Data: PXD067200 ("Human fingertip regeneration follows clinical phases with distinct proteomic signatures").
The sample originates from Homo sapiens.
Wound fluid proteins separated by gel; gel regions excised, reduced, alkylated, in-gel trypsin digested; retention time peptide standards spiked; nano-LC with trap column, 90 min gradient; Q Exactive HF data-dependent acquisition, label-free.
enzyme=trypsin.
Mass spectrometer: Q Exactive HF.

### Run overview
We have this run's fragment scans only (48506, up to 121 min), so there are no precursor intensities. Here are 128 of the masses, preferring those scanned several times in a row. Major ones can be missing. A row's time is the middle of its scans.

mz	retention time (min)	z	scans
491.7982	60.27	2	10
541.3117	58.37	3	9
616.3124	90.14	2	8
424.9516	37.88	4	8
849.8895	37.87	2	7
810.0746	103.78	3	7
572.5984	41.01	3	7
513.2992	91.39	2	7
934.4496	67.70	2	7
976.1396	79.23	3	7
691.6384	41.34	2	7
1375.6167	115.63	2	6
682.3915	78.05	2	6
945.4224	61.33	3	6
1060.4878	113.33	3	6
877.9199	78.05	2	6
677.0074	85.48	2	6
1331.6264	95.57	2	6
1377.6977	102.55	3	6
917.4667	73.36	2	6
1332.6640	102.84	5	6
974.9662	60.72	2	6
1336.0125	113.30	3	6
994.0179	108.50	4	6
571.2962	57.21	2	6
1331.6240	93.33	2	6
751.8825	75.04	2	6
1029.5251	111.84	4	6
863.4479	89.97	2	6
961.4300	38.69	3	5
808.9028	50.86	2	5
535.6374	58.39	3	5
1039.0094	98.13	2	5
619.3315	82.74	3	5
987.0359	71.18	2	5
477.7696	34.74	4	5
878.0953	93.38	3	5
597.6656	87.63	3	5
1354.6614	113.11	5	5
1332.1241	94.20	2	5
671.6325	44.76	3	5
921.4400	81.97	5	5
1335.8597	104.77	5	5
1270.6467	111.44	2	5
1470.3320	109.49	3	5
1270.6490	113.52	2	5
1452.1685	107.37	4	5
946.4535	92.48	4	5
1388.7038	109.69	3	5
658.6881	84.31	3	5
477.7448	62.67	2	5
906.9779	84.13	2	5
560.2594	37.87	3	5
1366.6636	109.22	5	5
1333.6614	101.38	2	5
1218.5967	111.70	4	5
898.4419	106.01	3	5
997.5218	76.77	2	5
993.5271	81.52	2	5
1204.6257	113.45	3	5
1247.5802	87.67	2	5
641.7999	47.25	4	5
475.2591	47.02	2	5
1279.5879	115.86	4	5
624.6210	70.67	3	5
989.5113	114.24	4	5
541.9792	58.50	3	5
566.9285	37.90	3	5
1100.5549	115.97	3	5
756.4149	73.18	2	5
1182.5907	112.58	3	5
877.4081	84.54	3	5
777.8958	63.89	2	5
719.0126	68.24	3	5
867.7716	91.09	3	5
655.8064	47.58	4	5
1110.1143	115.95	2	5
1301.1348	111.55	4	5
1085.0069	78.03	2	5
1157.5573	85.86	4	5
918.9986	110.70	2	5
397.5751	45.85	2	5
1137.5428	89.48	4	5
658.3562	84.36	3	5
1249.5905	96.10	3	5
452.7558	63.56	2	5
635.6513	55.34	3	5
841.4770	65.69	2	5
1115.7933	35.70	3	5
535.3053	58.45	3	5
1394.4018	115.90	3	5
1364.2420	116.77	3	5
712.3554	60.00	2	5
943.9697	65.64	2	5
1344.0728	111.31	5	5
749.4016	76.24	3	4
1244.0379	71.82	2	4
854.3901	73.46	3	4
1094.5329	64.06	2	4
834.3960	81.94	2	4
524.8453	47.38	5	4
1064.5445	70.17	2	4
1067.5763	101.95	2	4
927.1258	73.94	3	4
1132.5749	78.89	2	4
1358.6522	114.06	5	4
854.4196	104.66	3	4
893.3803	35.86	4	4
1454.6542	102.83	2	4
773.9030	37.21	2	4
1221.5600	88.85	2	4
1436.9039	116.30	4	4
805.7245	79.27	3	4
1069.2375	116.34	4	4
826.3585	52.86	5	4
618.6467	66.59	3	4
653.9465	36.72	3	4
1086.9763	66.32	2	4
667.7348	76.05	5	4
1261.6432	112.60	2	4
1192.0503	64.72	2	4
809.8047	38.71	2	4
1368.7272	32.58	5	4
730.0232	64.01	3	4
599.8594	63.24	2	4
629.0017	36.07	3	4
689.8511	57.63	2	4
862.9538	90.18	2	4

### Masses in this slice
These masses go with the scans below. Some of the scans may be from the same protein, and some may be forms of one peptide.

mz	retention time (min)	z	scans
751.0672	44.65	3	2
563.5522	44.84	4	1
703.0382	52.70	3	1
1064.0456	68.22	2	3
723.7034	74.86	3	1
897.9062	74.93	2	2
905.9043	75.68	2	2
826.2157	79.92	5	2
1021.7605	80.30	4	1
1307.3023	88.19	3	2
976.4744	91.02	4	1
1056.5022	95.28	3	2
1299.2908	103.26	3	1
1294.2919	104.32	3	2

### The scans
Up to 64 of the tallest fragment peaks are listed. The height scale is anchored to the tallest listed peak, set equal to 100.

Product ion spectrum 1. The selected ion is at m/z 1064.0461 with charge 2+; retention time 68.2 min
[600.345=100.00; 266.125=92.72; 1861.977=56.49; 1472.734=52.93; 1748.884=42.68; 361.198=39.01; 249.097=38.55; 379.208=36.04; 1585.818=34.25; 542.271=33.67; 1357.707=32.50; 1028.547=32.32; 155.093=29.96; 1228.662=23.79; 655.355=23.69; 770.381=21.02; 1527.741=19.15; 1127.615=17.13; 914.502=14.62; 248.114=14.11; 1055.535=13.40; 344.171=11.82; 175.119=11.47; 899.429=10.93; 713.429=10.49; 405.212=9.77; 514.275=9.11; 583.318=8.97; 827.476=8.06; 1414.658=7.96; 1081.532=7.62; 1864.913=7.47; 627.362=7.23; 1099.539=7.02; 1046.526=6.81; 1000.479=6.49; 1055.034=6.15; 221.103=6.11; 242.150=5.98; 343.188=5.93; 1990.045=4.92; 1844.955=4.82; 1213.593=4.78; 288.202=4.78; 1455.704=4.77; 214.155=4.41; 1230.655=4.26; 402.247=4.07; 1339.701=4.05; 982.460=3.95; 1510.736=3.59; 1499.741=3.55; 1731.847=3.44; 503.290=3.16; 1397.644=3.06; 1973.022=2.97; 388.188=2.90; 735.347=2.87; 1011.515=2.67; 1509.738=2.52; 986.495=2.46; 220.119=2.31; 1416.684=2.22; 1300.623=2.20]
Marked peaks: {"175.119": "y1 +R", "288.202": "y2 +L", "402.247": "y3 +N", "503.290": "y4 +T", "600.345": "y5 +P", "713.429": "y6 +I", "827.476": "y7 +N", "914.502": "y8 +S", "1028.547": "y9 +N", "1127.615": "y10 +V", "1228.662": "y11 +T", "1357.707": "y12 +E", "1472.734": "y13 +D", "1585.818": "y14 +I", "1748.884": "y15 +Y", "1861.977": "y16 +L", "266.125": "b2 +HQ", "379.208": "b3 +L", "542.271": "b4 +Y", "655.355": "b5 +I", "770.381": "b6 +D", "899.429": "b7 +E", "1000.479": "b8 +T", "1099.539": "b9 +V", "1213.593": "b10 +N", "1300.623": "b11 +S", "1414.658": "b12 +N", "1527.741": "b13 +I", "583.318": "y5-NH3", "1011.515": "y9-NH3", "1339.701": "y12-H2O", "1455.704": "y13-NH3", "1731.847": "y15-NH3", "248.114": "b2-H2O", "249.097": "b2-NH3", "361.198": "b3-H2O", "982.460": "b8-H2O", "1081.532": "b9-H2O", "1397.644": "b12-NH3", "1509.738": "b13-H2O", "514.275": "a4", "627.362": "a5", "1499.741": "a13", "1055.034": "precursor-H2O 2+", "1055.535": "precursor-NH3 2+", "214.155": "int. QL-CO", "242.150": "int. QL", "405.212": "int. QLY", "1510.736": "b13-H2O isotope"}
Top hit: HQLYIDETVNSNIPTNLR
Confidence: 0.99

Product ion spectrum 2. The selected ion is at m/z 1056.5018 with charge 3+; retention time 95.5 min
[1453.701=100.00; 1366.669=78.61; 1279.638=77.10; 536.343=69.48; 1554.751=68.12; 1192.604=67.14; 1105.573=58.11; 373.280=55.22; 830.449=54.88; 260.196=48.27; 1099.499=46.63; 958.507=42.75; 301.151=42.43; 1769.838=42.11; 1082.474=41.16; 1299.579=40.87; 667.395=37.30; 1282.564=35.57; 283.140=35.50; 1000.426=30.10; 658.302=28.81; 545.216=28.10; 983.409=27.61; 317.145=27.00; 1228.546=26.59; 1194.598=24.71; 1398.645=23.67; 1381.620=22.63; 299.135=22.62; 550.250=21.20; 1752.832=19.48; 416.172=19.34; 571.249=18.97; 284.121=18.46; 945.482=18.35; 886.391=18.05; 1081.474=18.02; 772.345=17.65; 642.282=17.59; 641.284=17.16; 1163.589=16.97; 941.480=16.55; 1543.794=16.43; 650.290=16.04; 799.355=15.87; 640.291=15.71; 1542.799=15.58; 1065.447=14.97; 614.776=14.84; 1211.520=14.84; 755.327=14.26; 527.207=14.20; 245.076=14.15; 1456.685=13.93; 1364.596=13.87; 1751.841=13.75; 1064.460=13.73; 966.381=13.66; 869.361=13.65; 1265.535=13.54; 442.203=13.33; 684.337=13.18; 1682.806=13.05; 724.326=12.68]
Marked peaks: {"260.196": "y2 +LK", "373.280": "y3 +L", "536.343": "y4 +Y", "830.449": "y6 +YM", "958.507": "y7 +Q", "1105.573": "y8 +F", "1192.604": "y9 +S", "1279.638": "y10 +S", "1366.669": "y11 +S", "1453.701": "y12 +S", "1554.751": "y13 +T", "1682.806": "y14 +Q", "1769.838": "y15 +S", "301.151": "b3 +NSV", "416.172": "b4 +D", "545.216": "b5 +E", "658.302": "b6 +L", "772.345": "b7 +N", "886.391": "b8 +N", "1000.426": "b9 +N", "1099.499": "b10 +V", "1228.546": "b11 +E", "1299.579": "b12 +A", "1398.645": "b13 +V", "941.480": "y7-NH3", "1751.841": "y15-H2O", "283.140": "b3-H2O", "284.121": "b3-NH3", "527.207": "b5-H2O", "640.291": "b6-H2O", "755.327": "b7-NH3", "869.361": "b8-NH3", "983.409": "b9-NH3", "1082.474": "b10-NH3", "1211.520": "b11-NH3", "1282.564": "b12-NH3", "1381.620": "b13-NH3", "245.076": "int. DE", "299.135": "int. SQT-H2O", "317.145": "int. SQT", "442.203": "int. NNNV", "1752.832": "y15-H2O isotope"}
Top hit: NSVDELNNNVEAVSQTSSSSFQYMYLLK
Confidence: 0.99

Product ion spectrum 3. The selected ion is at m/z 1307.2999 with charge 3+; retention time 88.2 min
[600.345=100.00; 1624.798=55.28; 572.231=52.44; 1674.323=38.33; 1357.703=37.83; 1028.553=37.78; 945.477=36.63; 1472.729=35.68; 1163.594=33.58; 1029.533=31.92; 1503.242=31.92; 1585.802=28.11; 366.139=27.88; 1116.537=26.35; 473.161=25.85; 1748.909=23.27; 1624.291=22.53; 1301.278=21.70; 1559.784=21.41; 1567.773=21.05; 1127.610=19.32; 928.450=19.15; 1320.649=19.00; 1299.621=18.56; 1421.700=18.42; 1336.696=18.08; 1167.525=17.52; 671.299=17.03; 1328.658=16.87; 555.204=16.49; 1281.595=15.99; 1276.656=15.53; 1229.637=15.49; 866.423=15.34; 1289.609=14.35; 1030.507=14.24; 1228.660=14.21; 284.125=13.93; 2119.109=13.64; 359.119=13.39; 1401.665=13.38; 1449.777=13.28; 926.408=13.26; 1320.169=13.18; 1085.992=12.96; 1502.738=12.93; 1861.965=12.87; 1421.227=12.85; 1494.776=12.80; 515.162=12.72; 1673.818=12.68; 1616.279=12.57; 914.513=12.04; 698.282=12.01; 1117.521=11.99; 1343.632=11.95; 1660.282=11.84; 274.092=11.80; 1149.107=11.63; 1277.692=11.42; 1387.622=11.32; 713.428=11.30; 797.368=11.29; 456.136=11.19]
Marked peaks: {"600.345": "y5", "713.428": "y6 +I", "914.513": "y8 +SN", "1028.553": "y9 +N", "1127.610": "y10 +V", "1228.660": "y11 +T", "1357.703": "y12 +E", "1472.729": "y13 +D", "1585.802": "y14 +I", "1861.965": "y16 +LY", "359.119": "b3 +DNE", "473.161": "b4 +N", "572.231": "b5 +V", "671.299": "b6 +V", "866.423": "y15-NH3 2+", "1616.279": "y27-H2O 2+", "456.136": "b4-NH3", "555.204": "b5-NH3", "1301.278": "precursor-H2O 3+"}
Top hit: DNENVVNEYSSELEK[+43.0058]HQLYIDETVNSNIPTNLR
Confidence: 0.35

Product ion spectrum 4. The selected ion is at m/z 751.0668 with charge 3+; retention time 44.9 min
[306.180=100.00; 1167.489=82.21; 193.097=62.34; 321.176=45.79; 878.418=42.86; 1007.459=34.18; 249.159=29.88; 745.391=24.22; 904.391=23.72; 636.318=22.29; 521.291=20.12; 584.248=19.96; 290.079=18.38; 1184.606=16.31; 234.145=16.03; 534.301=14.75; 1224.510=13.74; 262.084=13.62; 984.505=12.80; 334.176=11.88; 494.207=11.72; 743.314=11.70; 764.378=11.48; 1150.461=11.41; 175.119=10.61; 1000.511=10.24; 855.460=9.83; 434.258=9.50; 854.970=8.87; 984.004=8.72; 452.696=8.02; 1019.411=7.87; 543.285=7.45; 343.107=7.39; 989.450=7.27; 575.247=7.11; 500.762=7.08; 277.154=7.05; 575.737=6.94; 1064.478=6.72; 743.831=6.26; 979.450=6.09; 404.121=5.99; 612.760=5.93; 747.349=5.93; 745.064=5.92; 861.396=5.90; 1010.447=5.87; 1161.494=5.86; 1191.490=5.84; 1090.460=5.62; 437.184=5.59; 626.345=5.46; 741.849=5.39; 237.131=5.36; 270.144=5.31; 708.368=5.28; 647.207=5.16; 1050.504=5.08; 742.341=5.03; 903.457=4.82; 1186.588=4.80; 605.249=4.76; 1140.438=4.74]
Marked peaks: {"175.119": "y1 +R", "903.457": "y9", "1000.511": "y10 +P", "500.762": "y10 2+", "1184.606": "y12 +P[+15.9949]A", "854.970": "y17 2+", "984.004": "y19 2+ +EE", "708.368": "y20 3+ +R", "543.285": "b4", "534.301": "b9 2+", "626.345": "b11 2+ +P[+15.9949]A", "745.064": "precursor-H2O 3+", "745.391": "precursor-NH3 3+", "984.505": "y19 2+ isotope"}
Top hit: KREEAPSLRP[+15.9949]APPPISGGGYR
Confidence: 0.40

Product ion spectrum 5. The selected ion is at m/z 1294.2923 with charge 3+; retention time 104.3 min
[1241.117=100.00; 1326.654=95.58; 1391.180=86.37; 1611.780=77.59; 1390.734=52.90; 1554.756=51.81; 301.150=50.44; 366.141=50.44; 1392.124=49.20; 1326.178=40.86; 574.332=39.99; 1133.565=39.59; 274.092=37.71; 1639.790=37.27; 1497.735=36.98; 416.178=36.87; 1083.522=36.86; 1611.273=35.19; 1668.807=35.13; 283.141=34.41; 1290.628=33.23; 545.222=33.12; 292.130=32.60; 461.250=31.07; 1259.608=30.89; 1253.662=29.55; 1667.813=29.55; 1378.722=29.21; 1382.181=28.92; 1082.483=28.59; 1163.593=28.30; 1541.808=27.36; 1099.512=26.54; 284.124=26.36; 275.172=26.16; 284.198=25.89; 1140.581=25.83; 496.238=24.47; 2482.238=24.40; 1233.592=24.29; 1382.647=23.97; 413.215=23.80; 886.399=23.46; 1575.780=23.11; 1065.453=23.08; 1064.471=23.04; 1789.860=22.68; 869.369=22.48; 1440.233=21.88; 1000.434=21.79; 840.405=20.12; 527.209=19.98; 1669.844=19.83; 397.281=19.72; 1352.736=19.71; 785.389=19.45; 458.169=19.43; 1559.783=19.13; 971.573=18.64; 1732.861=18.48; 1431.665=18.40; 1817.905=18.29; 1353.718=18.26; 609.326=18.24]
Marked peaks: -
Top hit: unidentified

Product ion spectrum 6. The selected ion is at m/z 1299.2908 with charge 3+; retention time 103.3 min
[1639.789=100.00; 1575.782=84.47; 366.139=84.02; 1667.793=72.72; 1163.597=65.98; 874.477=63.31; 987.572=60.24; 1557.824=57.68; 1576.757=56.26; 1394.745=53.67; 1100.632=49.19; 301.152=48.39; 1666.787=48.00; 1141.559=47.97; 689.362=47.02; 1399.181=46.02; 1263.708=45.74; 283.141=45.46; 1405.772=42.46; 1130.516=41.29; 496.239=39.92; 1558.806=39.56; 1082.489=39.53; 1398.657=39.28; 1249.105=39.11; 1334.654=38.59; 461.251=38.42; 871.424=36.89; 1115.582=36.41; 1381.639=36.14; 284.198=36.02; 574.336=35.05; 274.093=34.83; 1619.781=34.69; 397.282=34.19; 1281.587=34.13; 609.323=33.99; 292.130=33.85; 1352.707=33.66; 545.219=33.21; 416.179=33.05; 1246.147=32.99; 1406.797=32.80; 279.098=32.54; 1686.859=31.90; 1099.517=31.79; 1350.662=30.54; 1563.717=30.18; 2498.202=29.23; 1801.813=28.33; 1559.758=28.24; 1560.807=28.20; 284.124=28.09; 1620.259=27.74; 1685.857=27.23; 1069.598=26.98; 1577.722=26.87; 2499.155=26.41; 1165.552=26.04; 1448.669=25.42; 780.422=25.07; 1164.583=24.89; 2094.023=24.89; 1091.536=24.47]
Marked peaks: {"461.251": "y3 +WQK", "574.336": "y4 +L", "689.362": "y5 +D", "1558.806": "y11", "1686.859": "y12 +Q", "1091.536": "y17 2+", "2498.202": "y20 +SQT", "1334.654": "y22 2+ +AV", "1399.181": "y23 2+ +E", "1619.781": "y27 2+", "301.152": "b3 +NSV", "416.179": "b4 +D", "545.219": "b5 +E", "1099.517": "b10", "1398.657": "b13 +EAV", "1801.813": "b17", "1667.793": "y28-NH3 2+", "283.141": "b3-H2O", "284.124": "b3-NH3", "1082.489": "b10-NH3", "1281.587": "b12-H2O", "1381.639": "b13-NH3"}
Top hit: NSVDELNNNVEAVSQTSSSSFQYMYLLK[+58.0055]DLWQK
Confidence: 0.35

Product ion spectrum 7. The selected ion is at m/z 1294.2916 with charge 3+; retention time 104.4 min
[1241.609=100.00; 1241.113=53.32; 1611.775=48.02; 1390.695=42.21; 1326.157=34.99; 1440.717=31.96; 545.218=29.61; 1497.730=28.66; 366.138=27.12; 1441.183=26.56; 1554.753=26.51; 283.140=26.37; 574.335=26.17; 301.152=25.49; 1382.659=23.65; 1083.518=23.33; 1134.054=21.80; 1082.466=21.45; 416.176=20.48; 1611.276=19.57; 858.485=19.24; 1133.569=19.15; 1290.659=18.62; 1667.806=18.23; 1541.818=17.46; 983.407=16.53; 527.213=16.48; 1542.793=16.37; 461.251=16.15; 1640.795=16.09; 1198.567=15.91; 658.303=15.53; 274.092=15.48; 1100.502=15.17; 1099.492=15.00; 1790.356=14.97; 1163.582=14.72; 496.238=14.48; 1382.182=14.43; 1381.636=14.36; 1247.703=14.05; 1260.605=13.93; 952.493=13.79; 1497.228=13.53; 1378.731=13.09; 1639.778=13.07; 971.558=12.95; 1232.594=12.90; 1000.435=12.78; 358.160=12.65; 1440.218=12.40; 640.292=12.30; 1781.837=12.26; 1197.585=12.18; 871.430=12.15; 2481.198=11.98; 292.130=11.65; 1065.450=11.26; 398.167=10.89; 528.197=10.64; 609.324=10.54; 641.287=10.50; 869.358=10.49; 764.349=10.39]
Marked peaks: {"461.251": "y3 +WQK", "574.335": "y4 +L", "1198.567": "y19 2+", "1441.183": "y24 2+", "301.152": "b3 +NSV", "416.176": "b4 +D", "545.218": "b5 +E", "658.303": "b6 +L", "1000.435": "b9 +NNN", "1099.492": "b10 +V", "1382.659": "y23-H2O 2+", "1781.837": "y30-H2O 2+", "283.140": "b3-H2O", "398.167": "b4-H2O", "527.213": "b5-H2O", "528.197": "b5-NH3", "640.292": "b6-H2O", "641.287": "b6-NH3", "869.358": "b8-NH3", "983.407": "b9-NH3", "1082.466": "b10-NH3", "1381.636": "b13-NH3", "358.160": "int. DEL", "1100.502": "b10 isotope"}
Top hit: NSVDELNNNVEAVSQTSSSSFQYMYLLK[+43.0058]DLWQK
Confidence: 0.30

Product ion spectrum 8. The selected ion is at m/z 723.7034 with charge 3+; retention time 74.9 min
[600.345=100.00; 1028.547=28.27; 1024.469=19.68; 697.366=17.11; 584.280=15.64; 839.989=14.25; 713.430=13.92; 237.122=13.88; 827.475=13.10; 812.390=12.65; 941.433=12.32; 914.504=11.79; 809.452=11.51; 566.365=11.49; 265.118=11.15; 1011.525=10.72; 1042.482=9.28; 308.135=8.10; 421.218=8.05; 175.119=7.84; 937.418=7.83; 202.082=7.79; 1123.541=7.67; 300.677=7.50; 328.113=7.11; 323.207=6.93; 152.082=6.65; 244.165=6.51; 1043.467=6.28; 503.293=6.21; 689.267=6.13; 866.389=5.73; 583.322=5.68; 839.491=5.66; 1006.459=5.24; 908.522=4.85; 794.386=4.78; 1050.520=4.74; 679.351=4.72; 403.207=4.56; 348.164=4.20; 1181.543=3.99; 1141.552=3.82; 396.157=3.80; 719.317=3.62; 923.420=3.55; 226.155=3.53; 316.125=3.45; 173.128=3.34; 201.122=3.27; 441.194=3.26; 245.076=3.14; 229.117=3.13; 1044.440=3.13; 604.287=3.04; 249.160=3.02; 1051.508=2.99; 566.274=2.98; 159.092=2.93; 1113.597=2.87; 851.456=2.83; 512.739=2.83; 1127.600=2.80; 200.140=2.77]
Compared with scan 1, this peptide measures about 42.01 Da heavier. The peaks in common include scan 1's y1, y4, y5, y6, y7, y8 and y9. Moved by the same mass: that scan's b2 to 308.135, b3 to 421.218, b4 to 584.280, b5 to 697.366, b6 to 812.390.
Marked peaks: {"175.119": "y1 +R", "503.293": "y4 +TNL", "600.345": "y5 +P", "300.677": "y5 2+", "713.430": "y6 +I", "827.475": "y7 +N", "914.504": "y8 +S", "1028.547": "y9 +N", "679.351": "y12 2+ +ETV", "308.135": "b2 +[+42.0106]-HQ", "421.218": "b3 +L", "584.280": "b4 +Y", "697.366": "b5 +I", "812.390": "b6 +D", "941.433": "b7 +E", "1042.482": "b8 +T", "1141.552": "b9 +V", "583.322": "y5-NH3", "1011.525": "y9-NH3", "403.207": "b3-H2O", "566.274": "b4-H2O", "794.386": "b6-H2O", "923.420": "b7-H2O", "1024.469": "b8-H2O", "512.739": "b8-H2O 2+", "1123.541": "b9-H2O", "152.082": "a1", "173.128": "int. TV-CO", "201.122": "int. TV", "202.082": "int. NS", "229.117": "int. ID", "245.076": "int. DE", "316.125": "int. NSN"}
Top hit: [+42.0106]-HQLYIDETVNSNIPTNLR
Confidence: 0.80

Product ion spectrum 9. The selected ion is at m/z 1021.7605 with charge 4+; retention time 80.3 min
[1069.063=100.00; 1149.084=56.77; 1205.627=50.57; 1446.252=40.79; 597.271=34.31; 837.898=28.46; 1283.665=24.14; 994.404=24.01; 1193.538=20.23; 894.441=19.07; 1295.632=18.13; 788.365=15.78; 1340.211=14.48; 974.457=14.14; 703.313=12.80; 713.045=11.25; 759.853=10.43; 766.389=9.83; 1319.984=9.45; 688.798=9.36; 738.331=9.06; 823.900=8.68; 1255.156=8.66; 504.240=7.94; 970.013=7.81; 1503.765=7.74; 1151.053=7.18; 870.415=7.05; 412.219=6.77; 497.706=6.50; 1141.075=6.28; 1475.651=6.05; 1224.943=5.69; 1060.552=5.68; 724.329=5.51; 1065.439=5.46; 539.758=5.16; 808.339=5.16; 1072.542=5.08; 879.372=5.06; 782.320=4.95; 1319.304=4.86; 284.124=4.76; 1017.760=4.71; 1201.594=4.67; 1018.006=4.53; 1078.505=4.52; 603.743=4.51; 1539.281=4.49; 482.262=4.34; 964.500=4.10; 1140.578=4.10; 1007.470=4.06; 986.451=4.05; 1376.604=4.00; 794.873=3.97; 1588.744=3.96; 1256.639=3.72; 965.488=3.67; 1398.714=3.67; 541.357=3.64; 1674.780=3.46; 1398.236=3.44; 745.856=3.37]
Marked peaks: {"541.357": "y4", "970.013": "y16 2+", "1069.063": "y18 2+ +PT", "713.045": "y18 3+", "1149.084": "y19 2+ +C[+57.0215]", "766.389": "y19 3+", "1205.627": "y20 2+ +L", "1255.156": "y21 2+ +V", "1283.665": "y22 2+ +G", "1340.211": "y23 2+ +L", "1446.252": "y25 2+ +PD", "964.500": "y25 3+", "1503.765": "y26 2+ +D", "1539.281": "y27 2+ +A", "1224.943": "y33 3+", "1295.632": "y35 3+ +PD", "1319.304": "y36 3+ +A", "412.219": "b4", "870.415": "b9", "1007.470": "b10 +H", "504.240": "b10 2+", "1078.505": "b11 +A", "539.758": "b11 2+", "1193.538": "b12 +D", "597.271": "b12 2+", "703.313": "b14 2+ +PD", "759.853": "b15 2+ +L", "788.365": "b16 2+ +G", "1674.780": "b17 +V", "837.898": "b17 2+", "894.441": "b18 2+ +L", "974.457": "b19 2+ +C[+57.0215]", "1060.552": "y18-NH3 2+", "284.124": "int. APD", "482.262": "int. PDLGV"}
Top hit: KAPDAGGC[+57.0215]LHADPDLGVLC[+57.0215]PTGC[+57.0215]QLQEALLQQERPIR
Confidence: 0.90

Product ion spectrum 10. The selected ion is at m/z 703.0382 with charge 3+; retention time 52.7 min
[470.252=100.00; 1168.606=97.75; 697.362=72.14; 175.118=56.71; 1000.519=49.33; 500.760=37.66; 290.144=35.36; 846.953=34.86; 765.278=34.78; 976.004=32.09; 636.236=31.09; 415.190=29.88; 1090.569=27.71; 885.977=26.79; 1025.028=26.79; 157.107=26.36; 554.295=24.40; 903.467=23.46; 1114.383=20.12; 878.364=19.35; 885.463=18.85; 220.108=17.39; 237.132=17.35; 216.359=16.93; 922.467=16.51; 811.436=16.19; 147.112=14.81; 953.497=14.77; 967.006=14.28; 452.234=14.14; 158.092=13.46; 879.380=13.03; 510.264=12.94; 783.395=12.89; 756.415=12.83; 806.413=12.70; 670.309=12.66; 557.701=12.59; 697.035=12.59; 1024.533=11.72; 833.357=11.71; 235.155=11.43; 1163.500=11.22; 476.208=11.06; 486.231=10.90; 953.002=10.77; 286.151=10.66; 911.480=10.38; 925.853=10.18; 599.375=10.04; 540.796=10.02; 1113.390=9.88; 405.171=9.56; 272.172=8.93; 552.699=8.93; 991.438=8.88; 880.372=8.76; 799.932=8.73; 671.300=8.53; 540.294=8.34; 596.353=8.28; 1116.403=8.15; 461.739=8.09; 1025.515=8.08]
Marked peaks: {"175.118": "y1 +R", "806.413": "y8", "903.467": "y9 +P", "1000.519": "y10 +P", "500.760": "y10 2+", "1168.606": "y12 +PA", "811.436": "y16 2+", "846.953": "y17 2+ +A", "911.480": "y18 2+ +E", "976.004": "y19 2+ +E", "286.151": "b2 +RE", "415.190": "b3 +E", "486.231": "b4 +A", "670.309": "b6 +PS", "783.395": "b7 +L", "470.252": "b8 2+ +R", "554.295": "b10 2+ +PA", "756.415": "b14 2+", "799.932": "b15 2+ +S", "885.463": "b18 2+ +GGG", "967.006": "b19 2+ +Y", "157.107": "y1-H2O", "158.092": "y1-NH3", "922.467": "b8-NH3", "461.739": "b8-NH3 2+", "510.264": "b9-NH3 2+", "1090.569": "b10-NH3", "697.035": "precursor-H2O 3+", "697.362": "precursor-NH3 3+"}
Top hit: REEAPSLRPAPPPISGGGYR
Confidence: 0.99

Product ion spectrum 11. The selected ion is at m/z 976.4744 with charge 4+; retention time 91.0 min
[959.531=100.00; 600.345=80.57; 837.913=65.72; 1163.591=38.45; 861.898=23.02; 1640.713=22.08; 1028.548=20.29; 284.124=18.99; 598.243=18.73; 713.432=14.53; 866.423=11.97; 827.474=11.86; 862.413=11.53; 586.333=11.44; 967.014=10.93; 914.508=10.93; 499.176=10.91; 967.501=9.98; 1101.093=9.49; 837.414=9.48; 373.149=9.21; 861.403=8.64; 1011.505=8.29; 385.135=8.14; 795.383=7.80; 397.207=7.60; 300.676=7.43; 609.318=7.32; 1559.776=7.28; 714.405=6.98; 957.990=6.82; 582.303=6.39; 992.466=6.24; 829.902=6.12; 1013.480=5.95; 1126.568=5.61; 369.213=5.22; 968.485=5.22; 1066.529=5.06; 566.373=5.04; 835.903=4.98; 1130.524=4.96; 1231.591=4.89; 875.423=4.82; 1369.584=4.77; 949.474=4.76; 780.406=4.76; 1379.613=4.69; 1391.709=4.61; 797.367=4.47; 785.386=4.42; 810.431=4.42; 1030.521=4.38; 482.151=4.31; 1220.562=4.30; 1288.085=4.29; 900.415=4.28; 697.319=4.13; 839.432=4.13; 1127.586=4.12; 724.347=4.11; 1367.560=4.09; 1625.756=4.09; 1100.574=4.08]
Marked peaks: {"600.345": "y5", "300.676": "y5 2+", "713.432": "y6 +I", "827.474": "y7 +N", "914.508": "y8 +S", "1028.548": "y9 +N", "385.135": "b3 +[+26.0157]-DNE", "499.176": "b4 +N", "598.243": "b5 +V", "697.319": "b6 +V", "866.423": "y15-NH3 2+", "1391.709": "y24-H2O 2+", "482.151": "b4-NH3", "1379.613": "b23-H2O 2+"}
Top hit: [+26.0157]-DNENVVNEYSSELEKHQLYIDETVNSNIPTNLR
Confidence: 0.35

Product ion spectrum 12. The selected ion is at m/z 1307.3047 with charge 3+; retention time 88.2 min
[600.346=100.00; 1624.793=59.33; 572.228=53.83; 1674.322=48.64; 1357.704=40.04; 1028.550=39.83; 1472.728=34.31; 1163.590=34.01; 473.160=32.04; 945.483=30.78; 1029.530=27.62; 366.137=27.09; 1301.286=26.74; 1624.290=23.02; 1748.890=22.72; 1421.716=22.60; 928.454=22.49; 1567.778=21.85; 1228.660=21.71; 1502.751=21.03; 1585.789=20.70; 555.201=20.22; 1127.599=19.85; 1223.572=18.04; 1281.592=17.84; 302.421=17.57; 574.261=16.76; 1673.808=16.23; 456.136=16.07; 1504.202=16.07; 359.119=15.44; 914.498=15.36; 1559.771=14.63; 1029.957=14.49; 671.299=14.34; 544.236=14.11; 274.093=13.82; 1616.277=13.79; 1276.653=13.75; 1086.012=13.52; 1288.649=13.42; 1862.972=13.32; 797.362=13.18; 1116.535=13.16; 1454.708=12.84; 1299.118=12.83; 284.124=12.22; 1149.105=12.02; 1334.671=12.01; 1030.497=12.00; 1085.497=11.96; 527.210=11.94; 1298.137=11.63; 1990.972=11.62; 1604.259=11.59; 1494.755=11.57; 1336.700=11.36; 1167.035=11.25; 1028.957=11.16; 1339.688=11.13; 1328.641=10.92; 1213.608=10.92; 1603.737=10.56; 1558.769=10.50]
Marked peaks: {"600.346": "y5", "914.498": "y8 +SNI", "1028.550": "y9 +N", "1127.599": "y10 +V", "1228.660": "y11 +T", "1357.704": "y12 +E", "1472.728": "y13 +D", "1585.789": "y14 +I", "1748.890": "y15 +Y", "359.119": "b3 +DNE", "473.160": "b4 +N", "572.228": "b5 +V", "671.299": "b6 +V", "1029.957": "b17 2+", "1339.688": "y12-H2O", "1454.708": "y13-H2O", "1567.778": "y14-H2O", "1494.755": "y25-H2O 2+", "1559.771": "y26-NH3 2+", "1616.277": "y27-H2O 2+", "456.136": "b4-NH3", "555.201": "b5-NH3", "544.236": "a5", "1301.286": "precursor-H2O 3+"}
Top hit: DNENVVNEYSSELEK[+43.0058]HQLYIDETVNSNIPTNLR
Confidence: 0.35

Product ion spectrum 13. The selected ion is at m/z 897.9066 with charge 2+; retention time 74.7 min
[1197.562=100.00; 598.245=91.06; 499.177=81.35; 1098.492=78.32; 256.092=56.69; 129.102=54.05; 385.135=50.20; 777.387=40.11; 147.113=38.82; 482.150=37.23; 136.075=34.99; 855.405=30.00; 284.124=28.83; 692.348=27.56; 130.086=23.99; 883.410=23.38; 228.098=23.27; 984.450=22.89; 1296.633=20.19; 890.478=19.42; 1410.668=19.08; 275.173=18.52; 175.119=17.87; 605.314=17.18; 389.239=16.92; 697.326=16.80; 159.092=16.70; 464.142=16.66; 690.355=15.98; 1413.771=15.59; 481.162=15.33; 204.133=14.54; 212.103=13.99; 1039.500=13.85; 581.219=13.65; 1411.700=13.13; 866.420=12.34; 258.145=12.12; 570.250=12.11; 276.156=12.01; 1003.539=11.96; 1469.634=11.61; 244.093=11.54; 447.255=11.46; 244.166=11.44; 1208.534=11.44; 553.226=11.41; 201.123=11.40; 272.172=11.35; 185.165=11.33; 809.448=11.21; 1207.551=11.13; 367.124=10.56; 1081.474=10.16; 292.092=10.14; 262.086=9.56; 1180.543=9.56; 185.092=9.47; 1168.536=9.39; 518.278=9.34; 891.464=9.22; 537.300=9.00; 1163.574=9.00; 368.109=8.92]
Marked peaks: {"147.113": "y1 +K", "276.156": "y2 +E", "389.239": "y3 +L", "518.278": "y4 +E", "605.314": "y5 +S", "692.348": "y6 +S", "855.405": "y7 +Y", "984.450": "y8 +E", "1098.492": "y9 +N", "1197.562": "y10 +V", "1296.633": "y11 +V", "1410.668": "y12 +N", "256.092": "b2 +[+26.0157]-DN", "385.135": "b3 +E", "499.177": "b4 +N", "598.245": "b5 +V", "129.102": "y1-H2O", "130.086": "y1-NH3", "258.145": "y2-H2O", "1081.474": "y9-NH3", "1180.543": "y10-NH3", "367.124": "b3-H2O", "368.109": "b3-NH3", "481.162": "b4-H2O", "482.150": "b4-NH3", "581.219": "b5-NH3", "228.098": "a2", "570.250": "a5", "244.093": "int. NE", "136.075": "Y immonium"}
Top hit: [+26.0157]-DNENVVNEYSSELEK
Confidence: 0.70

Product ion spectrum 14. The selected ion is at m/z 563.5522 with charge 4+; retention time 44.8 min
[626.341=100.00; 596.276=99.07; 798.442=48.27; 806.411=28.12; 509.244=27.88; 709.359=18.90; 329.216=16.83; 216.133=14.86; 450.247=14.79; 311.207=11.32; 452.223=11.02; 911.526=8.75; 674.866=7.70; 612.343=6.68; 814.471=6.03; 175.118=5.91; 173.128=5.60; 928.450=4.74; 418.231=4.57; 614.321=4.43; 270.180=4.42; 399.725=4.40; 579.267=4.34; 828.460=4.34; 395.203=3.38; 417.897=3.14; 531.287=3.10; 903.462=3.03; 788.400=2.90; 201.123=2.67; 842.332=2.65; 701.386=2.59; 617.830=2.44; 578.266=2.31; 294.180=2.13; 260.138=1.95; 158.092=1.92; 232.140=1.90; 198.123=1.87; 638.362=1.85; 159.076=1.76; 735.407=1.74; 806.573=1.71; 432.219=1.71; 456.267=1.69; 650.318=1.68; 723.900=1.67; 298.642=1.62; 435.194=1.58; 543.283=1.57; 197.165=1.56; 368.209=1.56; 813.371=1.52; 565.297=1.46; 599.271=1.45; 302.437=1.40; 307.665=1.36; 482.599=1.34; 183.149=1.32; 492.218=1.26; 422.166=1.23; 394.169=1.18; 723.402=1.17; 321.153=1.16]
Marked peaks: {"175.118": "y1 +R", "395.203": "y3 +GY", "452.223": "y4 +G", "509.244": "y5 +G", "596.276": "y6 +S", "298.642": "y6 2+", "709.359": "y7 +I", "806.411": "y8 +P", "903.462": "y9 +P", "543.283": "b4", "614.321": "b5 +A", "307.665": "b5 2+", "626.341": "b11 2+", "417.897": "b11 3+", "674.866": "b12 2+ +P", "450.247": "b12 3+", "482.599": "b13 3+ +P", "828.460": "b15 2+ +PI", "158.092": "y1-NH3", "321.153": "y2-NH3", "435.194": "y4-NH3", "492.218": "y5-NH3", "578.266": "y6-H2O", "788.400": "y8-H2O", "617.830": "b11-NH3 2+", "173.128": "int. SL-CO", "201.123": "int. SL", "638.362": "int. P[+15.9949]SLRPA", "418.231": "b11 3+ isotope"}
Top hit: KREEAP[+15.9949]SLRPAPPPISGGGYR
Confidence: 0.35
Alternative assignments: KREEAPSLRP[+15.9949]APPPISGGGYR - 0.35

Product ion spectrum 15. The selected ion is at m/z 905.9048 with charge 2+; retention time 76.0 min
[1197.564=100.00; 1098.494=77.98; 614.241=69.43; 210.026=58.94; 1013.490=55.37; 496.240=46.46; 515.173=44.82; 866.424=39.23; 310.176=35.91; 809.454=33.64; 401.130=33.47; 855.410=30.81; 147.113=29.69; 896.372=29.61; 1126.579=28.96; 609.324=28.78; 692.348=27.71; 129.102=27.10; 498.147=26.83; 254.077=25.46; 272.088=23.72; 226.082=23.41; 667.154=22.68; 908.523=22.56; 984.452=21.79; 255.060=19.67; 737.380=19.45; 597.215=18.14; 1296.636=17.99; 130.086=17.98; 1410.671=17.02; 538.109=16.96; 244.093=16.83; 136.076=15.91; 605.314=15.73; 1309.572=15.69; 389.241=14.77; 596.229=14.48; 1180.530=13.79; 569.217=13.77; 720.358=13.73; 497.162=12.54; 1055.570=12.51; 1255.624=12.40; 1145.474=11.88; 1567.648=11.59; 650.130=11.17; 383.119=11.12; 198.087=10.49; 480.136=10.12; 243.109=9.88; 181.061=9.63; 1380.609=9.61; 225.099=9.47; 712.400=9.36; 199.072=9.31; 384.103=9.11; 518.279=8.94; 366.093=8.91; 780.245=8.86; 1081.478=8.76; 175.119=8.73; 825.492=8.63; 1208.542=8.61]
Marked peaks: -
Top hit: no peptide assigned

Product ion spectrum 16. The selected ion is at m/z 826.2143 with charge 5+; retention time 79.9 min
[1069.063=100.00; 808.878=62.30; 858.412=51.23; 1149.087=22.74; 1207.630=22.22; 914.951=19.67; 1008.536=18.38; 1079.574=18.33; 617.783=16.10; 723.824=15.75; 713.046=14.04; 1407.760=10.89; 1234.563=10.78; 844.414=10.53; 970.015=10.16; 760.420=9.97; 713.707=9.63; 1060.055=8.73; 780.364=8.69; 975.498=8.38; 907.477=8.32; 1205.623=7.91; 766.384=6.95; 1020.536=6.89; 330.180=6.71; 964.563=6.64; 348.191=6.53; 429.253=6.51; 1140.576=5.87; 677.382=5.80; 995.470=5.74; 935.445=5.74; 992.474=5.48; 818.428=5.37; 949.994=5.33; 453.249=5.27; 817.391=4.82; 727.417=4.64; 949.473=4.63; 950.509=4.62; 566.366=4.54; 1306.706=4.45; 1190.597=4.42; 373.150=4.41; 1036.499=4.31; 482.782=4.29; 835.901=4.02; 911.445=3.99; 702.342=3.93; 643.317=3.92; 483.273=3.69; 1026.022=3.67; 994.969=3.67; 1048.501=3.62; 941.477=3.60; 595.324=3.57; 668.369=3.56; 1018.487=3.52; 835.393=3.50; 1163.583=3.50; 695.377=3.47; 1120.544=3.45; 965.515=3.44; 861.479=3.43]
Marked peaks: {"861.479": "y14 2+", "970.015": "y16 2+ +GC[+57.0215]", "1020.536": "y17 2+ +T", "1069.063": "y18 2+ +P", "713.046": "y18 3+", "1149.087": "y19 2+ +C[+57.0215]", "766.384": "y19 3+", "1205.623": "y20 2+ +L", "668.369": "y11-NH3 2+", "1060.055": "y18-H2O 2+", "1140.576": "y19-NH3 2+"}
Top hit: K[+43.0058]APDAGGC[+57.0215]LHADPDLGVLC[+57.0215]PTGC[+57.0215]QLQEALLQQERPIR
Confidence: 0.35

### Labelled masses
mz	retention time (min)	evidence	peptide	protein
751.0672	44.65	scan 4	KREEAPSLRP[+15.9949]APPPISGGGYR (only a guess)	FGB, if the peptide is right
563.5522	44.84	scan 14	KREEAP[+15.9949]SLRPAPPPISGGGYR (only a guess)	FGB, if the peptide is right
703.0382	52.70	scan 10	REEAPSLRPAPPPISGGGYR	FGB
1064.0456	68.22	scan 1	HQLYIDETVNSNIPTNLR	FGB
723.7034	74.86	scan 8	[+42.0106]-HQLYIDETVNSNIPTNLR (uncertain)	FGB, if the peptide is right
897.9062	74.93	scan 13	[+26.0157]-DNENVVNEYSSELEK (uncertain)	FGB, if the peptide is right
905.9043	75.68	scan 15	unlabelled	-
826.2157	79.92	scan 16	K[+43.0058]APDAGGC[+57.0215]LHADPDLGVLC[+57.0215]PTGC[+57.0215]QLQEALLQQERPIR (only a guess)	FGB, if the peptide is right
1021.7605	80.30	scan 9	KAPDAGGC[+57.0215]LHADPDLGVLC[+57.0215]PTGC[+57.0215]QLQEALLQQERPIR	FGB
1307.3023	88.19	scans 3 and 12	DNENVVNEYSSELEK[+43.0058]HQLYIDETVNSNIPTNLR (only a guess)	FGB, if the peptide is right
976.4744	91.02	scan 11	[+26.0157]-DNENVVNEYSSELEKHQLYIDETVNSNIPTNLR (only a guess)	FGB, if the peptide is right
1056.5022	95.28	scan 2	NSVDELNNNVEAVSQTSSSSFQYMYLLK	FGB
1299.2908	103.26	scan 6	NSVDELNNNVEAVSQTSSSSFQYMYLLK[+58.0055]DLWQK (only a guess)	FGB, if the peptide is right
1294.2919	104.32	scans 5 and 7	NSVDELNNNVEAVSQTSSSSFQYMYLLK[+43.0058]DLWQK (only a guess)	FGB, if the peptide is right

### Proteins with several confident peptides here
- Scans 1, 2, 9 and 10: 4 peptides of Fibrinogen beta chain (FGB, P02675). These scans cover residues 53-72, 88-152 and 179-196 of its 491 residues. Scans 3, 4, 6, 7, 8, 11, 12, 13, 14 and 16 may belong here too.